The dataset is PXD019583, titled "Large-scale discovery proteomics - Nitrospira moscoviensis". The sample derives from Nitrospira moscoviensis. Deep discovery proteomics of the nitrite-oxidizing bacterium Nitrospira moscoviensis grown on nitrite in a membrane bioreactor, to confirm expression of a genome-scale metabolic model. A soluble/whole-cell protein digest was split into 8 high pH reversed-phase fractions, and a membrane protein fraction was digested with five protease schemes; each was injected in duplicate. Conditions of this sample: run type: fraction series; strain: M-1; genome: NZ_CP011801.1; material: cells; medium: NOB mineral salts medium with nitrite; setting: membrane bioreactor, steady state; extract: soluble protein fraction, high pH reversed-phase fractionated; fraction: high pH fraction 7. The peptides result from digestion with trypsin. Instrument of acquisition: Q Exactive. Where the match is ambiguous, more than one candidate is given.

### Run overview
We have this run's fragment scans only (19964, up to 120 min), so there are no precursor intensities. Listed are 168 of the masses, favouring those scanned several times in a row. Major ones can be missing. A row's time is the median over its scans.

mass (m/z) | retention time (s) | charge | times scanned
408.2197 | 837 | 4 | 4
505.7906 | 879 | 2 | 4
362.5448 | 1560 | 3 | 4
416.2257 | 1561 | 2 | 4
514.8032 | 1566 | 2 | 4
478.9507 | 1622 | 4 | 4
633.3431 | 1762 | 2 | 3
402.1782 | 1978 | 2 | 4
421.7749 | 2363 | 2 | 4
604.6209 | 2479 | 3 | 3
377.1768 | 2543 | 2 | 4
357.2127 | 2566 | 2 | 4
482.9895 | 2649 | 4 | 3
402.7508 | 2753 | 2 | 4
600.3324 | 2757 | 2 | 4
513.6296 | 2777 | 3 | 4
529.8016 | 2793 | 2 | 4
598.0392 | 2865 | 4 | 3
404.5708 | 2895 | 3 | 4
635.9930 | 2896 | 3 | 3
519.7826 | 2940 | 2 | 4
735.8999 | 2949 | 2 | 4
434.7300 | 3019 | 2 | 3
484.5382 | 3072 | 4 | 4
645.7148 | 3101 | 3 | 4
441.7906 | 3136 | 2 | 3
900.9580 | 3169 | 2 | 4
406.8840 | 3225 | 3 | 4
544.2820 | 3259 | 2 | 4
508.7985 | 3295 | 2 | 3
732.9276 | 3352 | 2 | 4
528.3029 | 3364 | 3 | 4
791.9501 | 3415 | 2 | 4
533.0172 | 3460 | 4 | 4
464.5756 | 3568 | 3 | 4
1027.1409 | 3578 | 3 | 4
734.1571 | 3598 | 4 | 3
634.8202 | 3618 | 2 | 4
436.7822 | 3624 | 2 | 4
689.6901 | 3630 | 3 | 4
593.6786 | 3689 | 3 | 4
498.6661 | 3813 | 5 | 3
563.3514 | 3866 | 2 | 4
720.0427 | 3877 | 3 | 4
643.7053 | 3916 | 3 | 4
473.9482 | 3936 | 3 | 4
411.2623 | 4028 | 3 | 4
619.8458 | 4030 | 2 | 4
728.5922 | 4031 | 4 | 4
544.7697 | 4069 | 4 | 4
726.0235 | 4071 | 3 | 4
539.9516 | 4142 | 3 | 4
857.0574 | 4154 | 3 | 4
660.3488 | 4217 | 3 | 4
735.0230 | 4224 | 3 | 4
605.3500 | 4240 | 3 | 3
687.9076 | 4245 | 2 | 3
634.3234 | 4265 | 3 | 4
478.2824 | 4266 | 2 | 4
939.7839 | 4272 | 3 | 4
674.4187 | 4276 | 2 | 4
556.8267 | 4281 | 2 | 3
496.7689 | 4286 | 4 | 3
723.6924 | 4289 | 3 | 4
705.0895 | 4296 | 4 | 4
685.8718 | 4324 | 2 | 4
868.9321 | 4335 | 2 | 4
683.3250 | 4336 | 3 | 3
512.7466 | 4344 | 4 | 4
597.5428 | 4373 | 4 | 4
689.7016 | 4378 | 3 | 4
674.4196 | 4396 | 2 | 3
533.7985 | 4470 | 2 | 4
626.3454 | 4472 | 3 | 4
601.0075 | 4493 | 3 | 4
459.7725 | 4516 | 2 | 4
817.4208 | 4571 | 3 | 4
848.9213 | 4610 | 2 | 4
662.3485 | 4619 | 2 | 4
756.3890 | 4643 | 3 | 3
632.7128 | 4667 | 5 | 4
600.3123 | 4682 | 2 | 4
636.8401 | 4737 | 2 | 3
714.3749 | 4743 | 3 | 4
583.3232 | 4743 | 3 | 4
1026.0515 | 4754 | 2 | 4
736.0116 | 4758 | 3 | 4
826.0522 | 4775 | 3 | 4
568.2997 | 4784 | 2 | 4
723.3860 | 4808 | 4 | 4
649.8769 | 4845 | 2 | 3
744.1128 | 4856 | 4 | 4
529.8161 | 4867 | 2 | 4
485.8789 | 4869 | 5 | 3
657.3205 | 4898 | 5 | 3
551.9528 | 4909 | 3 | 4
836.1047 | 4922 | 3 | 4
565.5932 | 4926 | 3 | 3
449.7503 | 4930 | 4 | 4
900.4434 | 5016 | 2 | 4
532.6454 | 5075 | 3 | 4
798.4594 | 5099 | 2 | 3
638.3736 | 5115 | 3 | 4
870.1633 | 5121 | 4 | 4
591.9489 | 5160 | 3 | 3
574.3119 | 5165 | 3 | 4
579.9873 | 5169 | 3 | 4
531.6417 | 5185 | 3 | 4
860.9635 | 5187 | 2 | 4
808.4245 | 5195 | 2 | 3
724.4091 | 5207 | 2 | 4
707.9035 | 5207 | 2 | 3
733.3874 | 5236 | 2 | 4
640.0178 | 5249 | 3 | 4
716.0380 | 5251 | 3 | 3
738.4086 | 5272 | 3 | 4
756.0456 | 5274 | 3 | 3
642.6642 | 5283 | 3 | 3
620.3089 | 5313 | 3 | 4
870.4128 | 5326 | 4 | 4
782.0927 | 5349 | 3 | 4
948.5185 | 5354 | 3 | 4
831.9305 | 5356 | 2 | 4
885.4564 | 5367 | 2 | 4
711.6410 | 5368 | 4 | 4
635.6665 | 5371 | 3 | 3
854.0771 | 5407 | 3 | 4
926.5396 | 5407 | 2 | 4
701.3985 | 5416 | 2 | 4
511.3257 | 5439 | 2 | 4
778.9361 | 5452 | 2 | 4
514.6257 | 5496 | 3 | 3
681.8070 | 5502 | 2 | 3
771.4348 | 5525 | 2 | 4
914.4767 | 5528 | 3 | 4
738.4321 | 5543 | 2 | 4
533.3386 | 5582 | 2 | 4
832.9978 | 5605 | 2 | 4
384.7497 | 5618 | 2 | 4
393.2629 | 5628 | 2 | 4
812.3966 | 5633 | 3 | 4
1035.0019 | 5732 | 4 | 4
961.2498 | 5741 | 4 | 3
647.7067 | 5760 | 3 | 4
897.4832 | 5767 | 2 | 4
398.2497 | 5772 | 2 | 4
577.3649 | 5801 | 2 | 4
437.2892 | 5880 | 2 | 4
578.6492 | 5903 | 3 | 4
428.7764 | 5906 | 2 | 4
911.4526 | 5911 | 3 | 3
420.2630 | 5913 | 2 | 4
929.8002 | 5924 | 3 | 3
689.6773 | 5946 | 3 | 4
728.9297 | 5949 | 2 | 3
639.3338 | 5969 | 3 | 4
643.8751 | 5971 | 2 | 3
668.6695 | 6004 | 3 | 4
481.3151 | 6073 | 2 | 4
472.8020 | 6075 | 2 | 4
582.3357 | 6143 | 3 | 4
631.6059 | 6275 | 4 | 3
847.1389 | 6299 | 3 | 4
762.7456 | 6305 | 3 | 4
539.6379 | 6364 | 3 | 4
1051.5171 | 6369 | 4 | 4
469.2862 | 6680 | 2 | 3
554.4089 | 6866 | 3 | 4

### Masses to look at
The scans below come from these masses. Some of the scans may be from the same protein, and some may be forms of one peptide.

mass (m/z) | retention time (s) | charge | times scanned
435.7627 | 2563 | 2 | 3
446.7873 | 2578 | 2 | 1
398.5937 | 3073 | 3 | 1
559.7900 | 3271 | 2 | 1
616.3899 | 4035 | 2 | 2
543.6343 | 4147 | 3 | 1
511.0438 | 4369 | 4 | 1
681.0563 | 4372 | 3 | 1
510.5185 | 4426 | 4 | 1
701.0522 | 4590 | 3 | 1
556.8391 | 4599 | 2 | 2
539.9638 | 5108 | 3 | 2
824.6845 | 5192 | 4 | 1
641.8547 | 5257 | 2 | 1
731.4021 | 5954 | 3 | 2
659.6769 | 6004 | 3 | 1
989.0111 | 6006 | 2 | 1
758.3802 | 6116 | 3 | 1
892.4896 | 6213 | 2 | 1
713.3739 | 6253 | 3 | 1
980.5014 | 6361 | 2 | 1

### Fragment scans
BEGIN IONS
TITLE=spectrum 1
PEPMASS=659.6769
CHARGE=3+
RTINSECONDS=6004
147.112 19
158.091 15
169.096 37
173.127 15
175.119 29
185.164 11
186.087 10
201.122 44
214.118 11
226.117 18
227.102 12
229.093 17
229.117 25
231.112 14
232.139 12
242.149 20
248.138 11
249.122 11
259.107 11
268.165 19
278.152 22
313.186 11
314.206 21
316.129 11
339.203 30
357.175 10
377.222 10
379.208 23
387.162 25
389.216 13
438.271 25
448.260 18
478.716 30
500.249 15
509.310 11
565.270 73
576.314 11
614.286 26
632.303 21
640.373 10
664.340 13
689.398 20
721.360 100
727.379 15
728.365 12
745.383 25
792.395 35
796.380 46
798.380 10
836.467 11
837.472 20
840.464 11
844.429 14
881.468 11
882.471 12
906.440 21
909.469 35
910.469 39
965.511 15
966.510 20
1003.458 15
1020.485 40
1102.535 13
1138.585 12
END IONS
Assignments: y1 +R at 175.12, y2 +G at 232.14, y3 +F at 379.21, y5 +GE at 565.27, y6 +V at 664.34, y7 +G at 721.36, y8 +A at 792.40, y9 +N at 906.44, y10 +N at 1020.49, b6 at 632.30, b7 +I at 745.38, y1-NH3 at 158.09, y10-NH3 at 1003.46, y11-NH3 at 1102.54, b2-NH3 at 259.11, b3-NH3 at 316.13, b4-NH3 at 387.16, b5-NH3 at 500.25, b6-H2O at 614.29, b7-H2O at 727.38, b7-NH3 at 728.37, b8-H2O at 840.46, a2 at 248.14, int. NA at 186.09, int. LD-CO at 201.12, int. VN at 214.12, int. NN at 229.09, int. LD at 229.12, int. GAL at 242.15, int. GALD at 357.18, int. FGAL at 389.22
Candidate: QFGALDILVNNAGVGEFGR (99%)
Probably mixed in: KPEPESAGLVEFLQAVMK, 3+, precursor 658.35. Ions: y1 at 147.11, y2 at 278.15, y3 at 377.22, y4 at 448.26, y5 at 576.31, y6 at 689.40, b8 at 796.38, y7 at 836.47, b9 at 909.47, y8 at 965.51

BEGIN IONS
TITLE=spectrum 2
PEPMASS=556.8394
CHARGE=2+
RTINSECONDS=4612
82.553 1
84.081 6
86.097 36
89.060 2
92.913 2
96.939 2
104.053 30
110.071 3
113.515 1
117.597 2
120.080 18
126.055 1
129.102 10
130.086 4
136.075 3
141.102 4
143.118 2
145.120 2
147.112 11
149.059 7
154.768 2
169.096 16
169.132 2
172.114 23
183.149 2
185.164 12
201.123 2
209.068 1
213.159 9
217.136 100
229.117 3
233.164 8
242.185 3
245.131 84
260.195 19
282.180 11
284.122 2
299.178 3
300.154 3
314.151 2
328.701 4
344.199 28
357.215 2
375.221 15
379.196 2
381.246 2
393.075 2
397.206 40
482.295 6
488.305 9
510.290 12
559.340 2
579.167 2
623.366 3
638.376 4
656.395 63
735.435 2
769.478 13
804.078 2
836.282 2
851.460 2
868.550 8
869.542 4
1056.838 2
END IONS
Assignments: y1 +K at 147.11, y2 +L at 260.20, y3 +D at 375.22, y4 +I at 488.31, y5 +A at 559.34, y6 +P at 656.40, y6++ at 328.70, y7 +I at 769.48, y8 +V at 868.55, b2 +ML at 245.13, b3 +V at 344.20, y1-H2O at 129.10, y1-NH3 at 130.09, y2-H2O at 242.19, y3-H2O at 357.22, a2 at 217.14, int. PA-CO at 141.10, int. PA at 169.10, int. LV-CO at 185.16, int. ID-CO at 201.12, int. LV at 213.16, int. ID at 229.12, int. IPA at 282.18, int. AID at 300.15, int. VIPA at 381.25, int. PAID at 397.21, int. PAIDL at 510.29, Imm-K-NH3 at 84.08, Imm-L/I at 86.10, Imm-M at 104.05
Candidate: MLVIPAIDLK (99%)

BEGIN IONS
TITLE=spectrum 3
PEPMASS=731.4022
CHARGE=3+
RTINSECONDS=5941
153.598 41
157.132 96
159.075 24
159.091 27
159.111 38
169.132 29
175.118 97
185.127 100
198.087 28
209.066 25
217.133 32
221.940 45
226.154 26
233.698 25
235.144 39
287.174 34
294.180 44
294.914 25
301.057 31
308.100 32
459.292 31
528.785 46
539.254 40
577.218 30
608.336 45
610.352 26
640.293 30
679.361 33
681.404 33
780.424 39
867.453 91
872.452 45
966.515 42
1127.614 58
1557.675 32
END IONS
Assignments: y2 +FK at 294.18, y6 at 608.34, y8 +TA at 780.42, y9 +S at 867.45, y10 +V at 966.52, b2 +AL at 185.13, b10++ at 528.79, b11 +A at 1127.61, a2 at 157.13
Candidate: ALFDKLGPVDAVVSTAGSAVFK (90%)

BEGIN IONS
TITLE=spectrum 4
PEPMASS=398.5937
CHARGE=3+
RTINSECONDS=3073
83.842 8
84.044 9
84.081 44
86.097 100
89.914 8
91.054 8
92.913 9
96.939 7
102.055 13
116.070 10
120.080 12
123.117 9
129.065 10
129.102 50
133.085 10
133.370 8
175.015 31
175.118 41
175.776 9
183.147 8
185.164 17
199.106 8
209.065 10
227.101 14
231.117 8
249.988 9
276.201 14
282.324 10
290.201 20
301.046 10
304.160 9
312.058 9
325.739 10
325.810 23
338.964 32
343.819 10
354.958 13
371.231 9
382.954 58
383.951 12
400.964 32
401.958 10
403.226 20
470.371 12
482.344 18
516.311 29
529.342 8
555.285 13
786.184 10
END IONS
Assignments: y1 +R at 175.12, y2 +E at 304.16, y3 +V at 403.23, y4 +L at 516.31, b4 at 482.34, b5++ +P at 290.20, a2 at 185.16, Imm-E-H2O at 84.04, Imm-L/I at 86.10, Imm-E at 102.06
Candidate: LVRLPVLVER (99%)

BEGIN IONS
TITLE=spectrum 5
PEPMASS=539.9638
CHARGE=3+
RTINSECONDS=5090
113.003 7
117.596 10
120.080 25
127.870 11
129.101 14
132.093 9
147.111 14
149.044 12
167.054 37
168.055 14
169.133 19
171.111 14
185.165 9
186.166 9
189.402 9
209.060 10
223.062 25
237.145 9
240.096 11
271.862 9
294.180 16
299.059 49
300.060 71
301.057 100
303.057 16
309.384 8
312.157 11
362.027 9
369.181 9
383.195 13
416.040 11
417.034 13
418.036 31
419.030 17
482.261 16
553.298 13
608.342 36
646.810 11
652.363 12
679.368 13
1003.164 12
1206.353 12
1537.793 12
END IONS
Against scan 3, this peptide measures about 574.32 Da lighter. The peaks in common include that scan's y2 and y6. Moved by the same mass: scan 3's b11 to 553.30 (b6 here).
Assignments: y1 +K at 147.11, y2 +F at 294.18, y6 at 608.34, y7 +A at 679.37, b2 +LG at 171.11, b5 +PVD at 482.26, b6 +A at 553.30, b7 +V at 652.36, y1-H2O at 129.10, Imm-F at 120.08
Candidate: LGPVDAVVSTAGSAVFK (99%)

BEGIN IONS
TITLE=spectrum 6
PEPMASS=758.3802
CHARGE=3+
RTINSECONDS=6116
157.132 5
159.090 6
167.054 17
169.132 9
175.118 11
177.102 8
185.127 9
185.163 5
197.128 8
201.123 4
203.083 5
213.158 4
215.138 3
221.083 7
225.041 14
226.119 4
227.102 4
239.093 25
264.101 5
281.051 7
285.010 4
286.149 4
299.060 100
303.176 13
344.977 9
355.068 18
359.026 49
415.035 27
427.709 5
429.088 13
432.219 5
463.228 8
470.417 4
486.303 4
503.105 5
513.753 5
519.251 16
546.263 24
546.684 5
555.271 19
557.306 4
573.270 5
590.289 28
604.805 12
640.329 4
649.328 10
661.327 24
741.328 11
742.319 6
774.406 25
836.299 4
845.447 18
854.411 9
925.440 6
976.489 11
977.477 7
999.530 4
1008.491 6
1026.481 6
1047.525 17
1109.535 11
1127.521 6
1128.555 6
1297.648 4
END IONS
Assignments: y1 +R at 175.12, y2 +Q at 303.18, y3 +E at 432.22, y4 +S at 519.25, y5 +A at 590.29, y6 +A at 661.33, y7 +L at 774.41, y8 +A at 845.45, y9 +M at 976.49, y10 +A at 1047.53, b6 at 741.33, b7 +L at 854.41, b7++ at 427.71, b8 +A at 925.44, b8++ at 463.23, b9++ +T at 513.75, b12 +TVA at 1297.65, b12++ at 649.33, y2-NH3 at 286.15, b9-H2O at 1008.49, b10-H2O at 1109.54, b10-H2O++ at 555.27, b11-H2O++ at 604.81, b12-H2O++ at 640.33, b19-NH3++ at 977.48, int. LA-CO at 157.13, int. LA at 185.13, int. TV at 201.12, int. AM at 203.08, int. PE at 227.10, Imm-W at 159.09
Candidate: RPEWGDLATTVAMALAASEQR (99%)

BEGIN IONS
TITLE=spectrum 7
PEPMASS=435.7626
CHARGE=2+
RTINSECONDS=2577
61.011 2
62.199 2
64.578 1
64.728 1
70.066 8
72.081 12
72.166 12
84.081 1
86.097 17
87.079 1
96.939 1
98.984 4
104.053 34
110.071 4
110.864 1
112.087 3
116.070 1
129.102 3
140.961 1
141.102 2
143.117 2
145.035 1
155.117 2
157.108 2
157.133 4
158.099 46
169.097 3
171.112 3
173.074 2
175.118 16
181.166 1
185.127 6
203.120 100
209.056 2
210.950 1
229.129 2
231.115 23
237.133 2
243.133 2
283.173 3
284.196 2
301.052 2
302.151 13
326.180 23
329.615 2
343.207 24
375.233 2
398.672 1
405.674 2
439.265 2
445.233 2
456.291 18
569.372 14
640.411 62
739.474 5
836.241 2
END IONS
Assignments: y1 +R at 175.12, y3 +PA at 343.21, y4 +L at 456.29, y5 +L at 569.37, y6 +A at 640.41, y7 +V at 739.47, b2 +MV at 231.12, b3 +A at 302.15, y1-H2O at 157.11, y2-NH3 at 229.13, y3-NH3 at 326.18, y4-NH3 at 439.27, a2 at 203.12, int. PA-CO at 141.10, int. VA-CO at 143.12, int. AL-CO at 157.13, int. PA at 169.10, int. VA at 171.11, int. AL at 185.13, int. VAL at 284.20, Imm-P at 70.07, Imm-V at 72.08, Imm-L/I at 86.10, Imm-M at 104.05, Imm-R-NH3 at 112.09
Candidate: MVALLPAR (99%)

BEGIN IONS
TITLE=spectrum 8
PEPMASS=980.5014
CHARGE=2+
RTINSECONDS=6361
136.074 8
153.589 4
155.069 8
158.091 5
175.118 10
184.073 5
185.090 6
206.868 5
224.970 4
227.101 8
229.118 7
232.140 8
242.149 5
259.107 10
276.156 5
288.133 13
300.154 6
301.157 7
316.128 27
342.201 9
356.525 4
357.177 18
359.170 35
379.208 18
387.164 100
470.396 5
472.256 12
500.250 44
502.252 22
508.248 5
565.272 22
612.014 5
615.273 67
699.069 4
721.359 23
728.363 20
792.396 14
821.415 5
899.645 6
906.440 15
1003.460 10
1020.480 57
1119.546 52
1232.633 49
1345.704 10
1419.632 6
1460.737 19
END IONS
Compared with scan 1, the neutral mass is about 17.02 Da lighter. The peaks in common include that scan's y1, y2, y3, y5, y7, y8, y9 and y10. Shifted by that mass: scan 1's b6 to 615.27, b7 to 728.36.
Assignments: y1 +R at 175.12, y2 +G at 232.14, y3 +F at 379.21, y4 +E at 508.25, y5 +G at 565.27, y7 +GV at 721.36, y8 +A at 792.40, y9 +N at 906.44, y10 +N at 1020.48, y11 +V at 1119.55, y12 +L at 1232.63, y13 +I at 1345.70, y14 +D at 1460.74, b2 +(-17.03)-QF at 259.11, b3 +G at 316.13, b4 +A at 387.16, b5 +L at 500.25, b6 +D at 615.27, b7 +I at 728.36, y1-NH3 at 158.09, y10-NH3 at 1003.46, a3 at 288.13, a4 at 359.17, a5 at 472.26, int. LD at 229.12, int. GAL at 242.15, int. ALD at 300.15, int. LDI at 342.20, int. GALD at 357.18
Candidate: (-17.03)-QFGALDILVNNAGVGEFGR (90%)

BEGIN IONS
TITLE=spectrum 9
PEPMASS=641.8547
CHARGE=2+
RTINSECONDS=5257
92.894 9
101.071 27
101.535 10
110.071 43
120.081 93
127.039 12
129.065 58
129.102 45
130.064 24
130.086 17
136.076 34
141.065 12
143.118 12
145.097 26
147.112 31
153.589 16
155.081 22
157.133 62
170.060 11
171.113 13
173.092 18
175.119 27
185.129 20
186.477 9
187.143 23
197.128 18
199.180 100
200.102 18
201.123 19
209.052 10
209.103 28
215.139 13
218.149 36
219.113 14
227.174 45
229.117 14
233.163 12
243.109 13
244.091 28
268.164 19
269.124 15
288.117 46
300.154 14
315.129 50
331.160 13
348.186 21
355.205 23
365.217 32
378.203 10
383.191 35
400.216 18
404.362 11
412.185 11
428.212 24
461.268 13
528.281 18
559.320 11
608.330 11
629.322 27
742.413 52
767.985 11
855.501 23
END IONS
Assignments: y1 +K at 147.11, y2 +A at 218.15, y3 +F at 365.22, y4 +Y at 528.28, y5 +T at 629.32, y6 +L at 742.41, y7 +I at 855.50, b2 +AG at 129.07, b3 +A at 200.10, b4 +D at 315.13, b5 +L at 428.21, y1-H2O at 129.10, y1-NH3 at 130.09, y2-NH3 at 201.12, a2 at 101.07, a5 at 400.22, int. GAD at 244.09, int. ADL at 300.15, int. LTY at 378.20, int. TYF at 412.19, Imm-F at 120.08, Imm-Y at 136.08
Candidate: AGADLILTYFAK (99%)

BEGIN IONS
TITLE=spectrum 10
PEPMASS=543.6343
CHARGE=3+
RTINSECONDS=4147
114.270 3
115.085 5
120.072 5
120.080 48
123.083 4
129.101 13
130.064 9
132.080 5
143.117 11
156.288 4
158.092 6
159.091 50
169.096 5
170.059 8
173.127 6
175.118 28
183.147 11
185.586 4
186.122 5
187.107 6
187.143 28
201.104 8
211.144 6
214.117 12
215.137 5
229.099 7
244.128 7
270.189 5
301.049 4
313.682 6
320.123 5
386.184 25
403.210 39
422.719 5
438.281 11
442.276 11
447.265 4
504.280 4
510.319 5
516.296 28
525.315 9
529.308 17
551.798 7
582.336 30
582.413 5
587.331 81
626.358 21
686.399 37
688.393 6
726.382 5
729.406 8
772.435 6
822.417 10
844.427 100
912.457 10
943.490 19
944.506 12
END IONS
Assignments: y1 +R at 175.12, y3 +PM at 403.21, y4 +L at 516.30, y5 +A at 587.33, y6 +V at 686.40, b2 +RL at 270.19, b4 +PA at 438.28, b5 +S at 525.32, b6 +G at 582.34, b7 +F at 729.41, b8 +D at 844.43, b8++ at 422.72, b9 +V at 943.49, y1-NH3 at 158.09, y3-NH3 at 386.18, int. PA at 169.10, int. LP-CO at 183.15, int. PM-CO at 201.10, int. LP at 211.14, int. PM at 229.10, int. GFD at 320.12, Imm-F at 120.08
Candidate: RLPASGFDVVALPMR (99%)

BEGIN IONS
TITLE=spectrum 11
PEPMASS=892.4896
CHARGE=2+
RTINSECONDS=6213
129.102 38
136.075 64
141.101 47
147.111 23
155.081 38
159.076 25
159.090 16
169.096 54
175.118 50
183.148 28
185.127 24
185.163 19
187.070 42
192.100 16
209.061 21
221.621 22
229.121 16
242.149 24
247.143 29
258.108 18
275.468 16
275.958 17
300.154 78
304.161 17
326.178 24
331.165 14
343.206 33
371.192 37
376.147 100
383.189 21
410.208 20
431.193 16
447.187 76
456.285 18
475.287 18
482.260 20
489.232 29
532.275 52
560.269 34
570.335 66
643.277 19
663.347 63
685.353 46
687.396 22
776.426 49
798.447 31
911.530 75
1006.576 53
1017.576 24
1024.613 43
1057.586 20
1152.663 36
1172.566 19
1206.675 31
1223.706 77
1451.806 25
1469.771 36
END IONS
Assignments: y1 +R at 175.12, y3 +PA at 343.21, y4 +L at 456.29, y5 +N at 570.34, y6 +D at 685.35, y7 +I at 798.45, y8 +I at 911.53, y9 +I at 1024.61, y10 +Q at 1152.66, y11 +A at 1223.71, y13 +DI at 1451.81, b2 +AP at 169.10, b4 +YD at 447.19, b5 +I at 560.27, y3-NH3 at 326.18, y11-NH3 at 1206.68, a2 at 141.10, a3 at 304.16, a5 at 532.28, int. IA at 185.13, int. QI at 242.15, int. DIA at 300.15, int. PYD at 376.15, int. PYDI at 489.23, Imm-Y at 136.08
Candidate: APYDIAQIIIDNLPAR with an M+1 precursor (99%)

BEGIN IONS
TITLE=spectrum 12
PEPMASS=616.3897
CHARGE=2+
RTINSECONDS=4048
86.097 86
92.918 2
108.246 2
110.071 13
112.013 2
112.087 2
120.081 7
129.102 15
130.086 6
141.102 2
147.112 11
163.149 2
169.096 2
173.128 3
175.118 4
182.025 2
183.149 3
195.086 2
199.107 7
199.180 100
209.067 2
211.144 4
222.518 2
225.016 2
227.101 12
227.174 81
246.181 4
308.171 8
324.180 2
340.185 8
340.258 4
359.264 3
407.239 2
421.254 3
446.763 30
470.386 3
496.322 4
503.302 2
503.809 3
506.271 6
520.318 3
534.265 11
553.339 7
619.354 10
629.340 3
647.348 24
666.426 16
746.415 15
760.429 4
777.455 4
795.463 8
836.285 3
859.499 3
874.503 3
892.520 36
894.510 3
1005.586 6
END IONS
Assignments: y1 +K at 147.11, y2 +V at 246.18, y3 +L at 359.26, y4 +H at 496.32, y5 +G at 553.34, y6 +L at 666.43, y7 +E at 795.46, y8 +P at 892.52, y8++ at 446.76, y9++ +L at 503.30, b2 +LI at 227.17, b3 +L at 340.26, y1-H2O at 129.10, y1-NH3 at 130.09, y7-H2O at 777.46, y8-H2O at 874.50, a2 at 199.18, int. LP-CO at 183.15, int. GH at 195.09, int. PE-CO at 199.11, int. LP at 211.14, int. PE at 227.10, int. LGH at 308.17, int. LPE at 340.19, int. GHLV at 407.24, int. LGHL at 421.25, int. PELGH at 534.27, int. PELGHL at 647.35, Imm-L/I at 86.10, Imm-H at 110.07
Candidate: LILPELGHLVK (99%)

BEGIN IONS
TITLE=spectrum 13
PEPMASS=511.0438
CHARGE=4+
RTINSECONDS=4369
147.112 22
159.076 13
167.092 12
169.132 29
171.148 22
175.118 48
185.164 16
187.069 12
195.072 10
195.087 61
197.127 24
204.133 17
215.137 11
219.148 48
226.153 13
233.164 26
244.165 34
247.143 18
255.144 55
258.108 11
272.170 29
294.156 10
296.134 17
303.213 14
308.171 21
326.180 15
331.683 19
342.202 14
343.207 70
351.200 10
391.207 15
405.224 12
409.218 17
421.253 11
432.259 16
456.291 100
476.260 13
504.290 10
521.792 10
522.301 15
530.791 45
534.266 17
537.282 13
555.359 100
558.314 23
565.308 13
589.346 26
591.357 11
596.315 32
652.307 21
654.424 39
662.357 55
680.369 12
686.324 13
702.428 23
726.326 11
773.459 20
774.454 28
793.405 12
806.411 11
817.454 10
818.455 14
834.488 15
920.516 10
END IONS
Assignments: y1 +R at 175.12, y2 +P at 272.17, y3 +A at 343.21, y4 +L at 456.29, y5 +V at 555.36, y6 +V at 654.42, b2 +HG at 195.09, b4 +PI at 405.22, b5 +A at 476.26, b6 +L at 589.35, b7 +I at 702.43, b8 +D at 817.45, b10++ +KD at 530.79, b11++ +M at 596.32, y2-NH3 at 255.14, y3-NH3 at 326.18, y14-H2O++ at 774.45, a2 at 167.09, int. PV-CO at 169.13, int. PV at 197.13, int. LID at 342.20
Candidate: HGPIALIDKDMPVVVLAPR (99%)

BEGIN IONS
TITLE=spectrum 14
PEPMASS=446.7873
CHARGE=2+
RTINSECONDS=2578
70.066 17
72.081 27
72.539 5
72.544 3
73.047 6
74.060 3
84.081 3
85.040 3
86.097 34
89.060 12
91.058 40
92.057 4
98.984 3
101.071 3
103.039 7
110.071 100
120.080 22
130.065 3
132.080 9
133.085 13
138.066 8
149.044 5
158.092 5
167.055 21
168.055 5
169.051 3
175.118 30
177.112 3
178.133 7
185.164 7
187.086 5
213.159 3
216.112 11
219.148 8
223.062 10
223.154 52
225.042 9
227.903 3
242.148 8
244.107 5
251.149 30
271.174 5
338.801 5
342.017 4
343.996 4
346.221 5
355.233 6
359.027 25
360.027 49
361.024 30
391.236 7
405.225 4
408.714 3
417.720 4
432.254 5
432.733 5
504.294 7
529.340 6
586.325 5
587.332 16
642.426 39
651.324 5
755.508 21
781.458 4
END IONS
Assignments: y1 +R at 175.12, y4 +QLL at 529.34, y5 +L at 642.43, y6 +L at 755.51, b2 +HL at 251.15, y1-NH3 at 158.09, y2-NH3 at 271.17, b3-H2O at 346.22, a2 at 223.15, int. LLQ at 355.23, Imm-L/I at 86.10, Imm-Q at 101.07, Imm-H at 110.07
Candidate: HLLQLLR (95%)

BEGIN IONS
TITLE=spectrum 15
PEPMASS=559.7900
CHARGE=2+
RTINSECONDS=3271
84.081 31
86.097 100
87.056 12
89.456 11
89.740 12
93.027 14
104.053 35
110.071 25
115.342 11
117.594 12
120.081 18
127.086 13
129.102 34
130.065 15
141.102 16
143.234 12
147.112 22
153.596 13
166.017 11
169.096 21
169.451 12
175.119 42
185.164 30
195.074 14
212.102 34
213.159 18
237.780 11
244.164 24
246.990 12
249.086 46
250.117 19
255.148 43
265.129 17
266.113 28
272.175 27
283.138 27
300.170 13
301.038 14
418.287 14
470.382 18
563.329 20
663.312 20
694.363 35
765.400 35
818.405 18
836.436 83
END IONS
Assignments: y1 +R at 175.12, y4 +QFL at 563.33, y5 +M at 694.36, y6 +A at 765.40, y7 +A at 836.44, b2 +NP at 212.10, b3 +A at 283.14, b2-NH3 at 195.07, b3-H2O at 265.13, b3-NH3 at 266.11, a1 at 87.06, a3 at 255.15, int. PA-CO at 141.10, int. PA at 169.10, Imm-L/I at 86.10, Imm-M at 104.05, Imm-F at 120.08
Candidate: NPAAAMQFLR (99%)

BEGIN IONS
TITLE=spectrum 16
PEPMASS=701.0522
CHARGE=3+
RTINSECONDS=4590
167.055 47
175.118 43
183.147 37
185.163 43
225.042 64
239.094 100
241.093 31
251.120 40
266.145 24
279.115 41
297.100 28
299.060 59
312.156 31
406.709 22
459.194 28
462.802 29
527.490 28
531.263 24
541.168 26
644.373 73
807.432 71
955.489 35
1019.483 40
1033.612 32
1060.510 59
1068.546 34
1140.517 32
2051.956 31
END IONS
Assignments: y1 +R at 175.12, y6 at 644.37, y7 +Y at 807.43, y9 +LI at 1033.61, b10 at 1068.55, b18-NH3++ at 955.49
Candidate: VHSYPVQVSALIYPLGTTR (60%)

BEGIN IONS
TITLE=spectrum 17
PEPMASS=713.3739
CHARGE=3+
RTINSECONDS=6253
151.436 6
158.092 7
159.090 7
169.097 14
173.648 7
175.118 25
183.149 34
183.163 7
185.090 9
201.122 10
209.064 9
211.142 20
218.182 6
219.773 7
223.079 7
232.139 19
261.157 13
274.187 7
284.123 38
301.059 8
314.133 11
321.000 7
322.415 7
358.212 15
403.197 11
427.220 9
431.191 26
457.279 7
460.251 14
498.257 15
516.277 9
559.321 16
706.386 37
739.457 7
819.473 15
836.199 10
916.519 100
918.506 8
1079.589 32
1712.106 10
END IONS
Assignments: y1 +R at 175.12, y2 +G at 232.14, y4 +VE at 460.25, y5 +V at 559.32, y6 +F at 706.39, y7 +L at 819.47, y8 +P at 916.52, y9 +Y at 1079.59, y1-NH3 at 158.09, b3-H2O at 314.13, b4-H2O at 427.22, b5-H2O at 498.26, int. AP at 169.10, int. PL-CO at 183.15, int. PL at 211.14, int. FI at 261.16, int. PAD at 284.12, int. PLF at 358.21, int. PADF at 431.19, int. PLFV at 457.28
Candidate: ETTLAPADFIYPLFVVEGR (90%)

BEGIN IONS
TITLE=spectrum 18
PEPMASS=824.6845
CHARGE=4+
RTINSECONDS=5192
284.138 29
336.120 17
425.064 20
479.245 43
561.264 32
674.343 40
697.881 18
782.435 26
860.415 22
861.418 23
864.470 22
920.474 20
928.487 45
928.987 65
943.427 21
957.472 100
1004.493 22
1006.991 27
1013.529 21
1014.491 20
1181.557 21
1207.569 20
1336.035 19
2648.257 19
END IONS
Assignments: y5 at 561.26, y6 +I at 674.34, y7 +W at 860.42, y8 +P at 957.47, y8++ at 479.25, b15++ at 782.44, b19++ at 1013.53, y7 isotope at 861.42
Candidate: AVPLSPPRPIPTAHELGYEPLTPWIEAGER with an M+2 precursor (60%)

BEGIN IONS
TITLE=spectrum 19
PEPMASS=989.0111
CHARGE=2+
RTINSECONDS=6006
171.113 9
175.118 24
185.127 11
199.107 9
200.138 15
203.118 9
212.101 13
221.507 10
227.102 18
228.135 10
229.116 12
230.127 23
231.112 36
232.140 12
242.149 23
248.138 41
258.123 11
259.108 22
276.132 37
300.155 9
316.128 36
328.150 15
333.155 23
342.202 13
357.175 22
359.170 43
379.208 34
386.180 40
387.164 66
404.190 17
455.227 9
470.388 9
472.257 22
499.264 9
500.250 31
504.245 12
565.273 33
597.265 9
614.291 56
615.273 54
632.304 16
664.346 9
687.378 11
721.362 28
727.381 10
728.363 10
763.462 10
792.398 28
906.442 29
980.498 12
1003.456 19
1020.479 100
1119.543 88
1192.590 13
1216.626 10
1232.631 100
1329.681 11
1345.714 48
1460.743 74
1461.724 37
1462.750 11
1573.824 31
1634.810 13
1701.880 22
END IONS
The same neutral mass as scan 1, at another charge and at about the same time. Recurring here: scan 1's y2, y3, y5, y6, y7, y8, y9 and y10.
Assignments: y1 +R at 175.12, y2 +G at 232.14, y3 +F at 379.21, y5 +GE at 565.27, y6 +V at 664.35, y7 +G at 721.36, y8 +A at 792.40, y9 +N at 906.44, y10 +N at 1020.48, y11 +V at 1119.54, y12 +L at 1232.63, y13 +I at 1345.71, y14 +D at 1460.74, y15 +L at 1573.82, y17 +GA at 1701.88, b2 +QF at 276.13, b3 +G at 333.16, b4 +A at 404.19, b6 +LD at 632.30, y10-NH3 at 1003.46, b2-H2O at 258.12, b2-NH3 at 259.11, b3-NH3 at 316.13, b4-H2O at 386.18, b4-NH3 at 387.16, b5-H2O at 499.26, b5-NH3 at 500.25, b6-H2O at 614.29, b6-NH3 at 615.27, b7-H2O at 727.38, b7-NH3 at 728.36, a2 at 248.14, parent-NH3++ at 980.50, int. AL at 185.13, int. AGV at 228.14, int. LD at 229.12, int. GAL at 242.15, int. ALD at 300.16, int. LDI at 342.20, int. GALD at 357.18
Candidate: QFGALDILVNNAGVGEFGR (99%)

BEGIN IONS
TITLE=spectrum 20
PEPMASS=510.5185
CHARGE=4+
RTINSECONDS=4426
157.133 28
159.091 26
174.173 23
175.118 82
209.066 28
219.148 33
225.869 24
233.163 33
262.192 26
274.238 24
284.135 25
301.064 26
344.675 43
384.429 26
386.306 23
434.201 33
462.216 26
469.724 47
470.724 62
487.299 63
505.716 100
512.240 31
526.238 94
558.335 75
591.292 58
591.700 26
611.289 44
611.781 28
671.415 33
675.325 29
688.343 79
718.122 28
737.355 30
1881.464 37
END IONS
Assignments: y1 +R at 175.12, y4 +NVV at 487.30, y5 +A at 558.34, y6 +L at 671.42, b6 at 737.36, b8++ +EG at 462.22, b9++ +Q at 526.24, b11++ +IG at 611.29, Imm-W at 159.09
Candidate: AHRDWAEGQIGFLANVVR (90%)

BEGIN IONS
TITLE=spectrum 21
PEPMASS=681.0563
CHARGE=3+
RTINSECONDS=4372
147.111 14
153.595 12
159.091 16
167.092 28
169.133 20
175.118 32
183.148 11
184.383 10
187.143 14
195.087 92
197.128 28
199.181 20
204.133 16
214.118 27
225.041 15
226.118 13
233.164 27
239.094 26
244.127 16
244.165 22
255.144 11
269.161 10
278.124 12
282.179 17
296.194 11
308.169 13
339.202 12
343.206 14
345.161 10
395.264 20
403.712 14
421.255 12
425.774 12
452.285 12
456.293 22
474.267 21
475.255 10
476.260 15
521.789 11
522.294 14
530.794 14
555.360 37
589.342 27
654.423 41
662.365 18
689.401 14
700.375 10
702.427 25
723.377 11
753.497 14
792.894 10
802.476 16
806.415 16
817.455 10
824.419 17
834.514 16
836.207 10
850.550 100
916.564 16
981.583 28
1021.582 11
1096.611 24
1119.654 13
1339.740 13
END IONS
Same neutral mass as scan 13, in a different charge state and at about the same time. Shared peaks include scan 13's b7, b8, b10++, y1, y3, y4, y5 and y6.
Assignments: y1 +R at 175.12, y3 +AP at 343.21, y4 +L at 456.29, y5 +V at 555.36, y6 +V at 654.42, y7 +V at 753.50, y8 +P at 850.55, y8++ at 425.77, y9 +M at 981.58, y10 +D at 1096.61, y12 +DK at 1339.74, b2 +HG at 195.09, b5 +PIA at 476.26, b6 +L at 589.34, b7 +I at 702.43, b8 +D at 817.46, b10++ +KD at 530.79, y2-NH3 at 255.14, b10-H2O++ at 521.79, a2 at 167.09, int. PV-CO at 169.13, int. PV at 197.13, int. DK at 244.13, int. PIA at 282.18, int. PVV at 296.19, int. GPIA at 339.20, int. PIAL at 395.26
Candidate: HGPIALIDKDMPVVVLAPR (99%)

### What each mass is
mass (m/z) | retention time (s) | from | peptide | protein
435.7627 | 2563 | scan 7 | MVALLPAR | Putative cyclase (A0A0K2GCQ4)
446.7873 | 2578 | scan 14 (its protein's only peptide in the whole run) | HLLQLLR | MoaD/ThiS family protein (A0A0K2GIE7) (rests on one peptide)
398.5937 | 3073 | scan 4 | LVRLPVLVER | glmS
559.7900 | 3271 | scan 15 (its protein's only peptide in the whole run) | NPAAAMQFLR | Putative Soluble lytic murein transglycosylase (A0A0K2GI71) (rests on one peptide)
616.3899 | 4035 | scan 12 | LILPELGHLVK | moaB
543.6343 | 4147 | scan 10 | RLPASGFDVVALPMR | Putative cyclase (A0A0K2GCQ4)
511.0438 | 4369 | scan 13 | HGPIALIDKDMPVVVLAPR | glmS
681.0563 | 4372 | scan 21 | HGPIALIDKDMPVVVLAPR | glmS
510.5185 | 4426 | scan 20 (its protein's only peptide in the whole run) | AHRDWAEGQIGFLANVVR | site-specific DNA-methyltransferase (adenine-specific) (A0A0K2GA90) (rests on one peptide)
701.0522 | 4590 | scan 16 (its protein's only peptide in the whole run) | VHSYPVQVSALIYPLGTTR (uncertain) | Outer membrane protein beta-barrel domain-containing protein (A0A0K2GEE2), if the peptide is right (rests on one peptide)
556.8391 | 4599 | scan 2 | MLVIPAIDLK | hisA
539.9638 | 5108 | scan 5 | LGPVDAVVSTAGSAVFK | Aklaviketone reductase (A0A0K2GCI7)
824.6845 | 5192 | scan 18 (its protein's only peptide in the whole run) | AVPLSPPRPIPTAHELGYEPLTPWIEAGER with an M+2 precursor (uncertain) | phrA, if the peptide is right (rests on one peptide)
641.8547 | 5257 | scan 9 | AGADLILTYFAK | hemB
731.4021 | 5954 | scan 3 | ALFDKLGPVDAVVSTAGSAVFK | Aklaviketone reductase (A0A0K2GCI7)
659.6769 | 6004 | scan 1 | QFGALDILVNNAGVGEFGR | fabG
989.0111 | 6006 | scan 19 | QFGALDILVNNAGVGEFGR | fabG
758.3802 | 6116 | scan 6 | RPEWGDLATTVAMALAASEQR | argS
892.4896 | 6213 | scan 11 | APYDIAQIIIDNLPAR with an M+1 precursor | argS
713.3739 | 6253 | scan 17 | ETTLAPADFIYPLFVVEGR | hemB
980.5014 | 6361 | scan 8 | (-17.03)-QFGALDILVNNAGVGEFGR | fabG

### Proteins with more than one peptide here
- Scans 3 and 5: 2 peptides of Aklaviketone reductase (NITMOv2_2254, A0A0K2GCI7). These scans cover residues 48-69 of its 200 residues.
- Scans 4, 13 and 21: 2 peptides of Glutamine--fructose-6-phosphate aminotransferase [isomerizing] (glmS, A0A0K2GGT3). These scans cover residues 438-447 and 505-523 of its 609 residues.
- Scans 6 and 11: 2 peptides of Arginine--tRNA ligase (argS, A0A0K2GGE3). These scans cover residues 45-81 of its 576 residues.
- Scans 7 and 10: 2 peptides of Putative cyclase (NITMOv2_2228, A0A0K2GCQ4). These scans cover residues 244-258 and 269-276 of its 276 residues.
- Scans 9 and 17: 2 peptides of Delta-aminolevulinic acid dehydratase (hemB, A0A0K2GB49). These scans cover residues 23-41 and 305-316 of its 323 residues.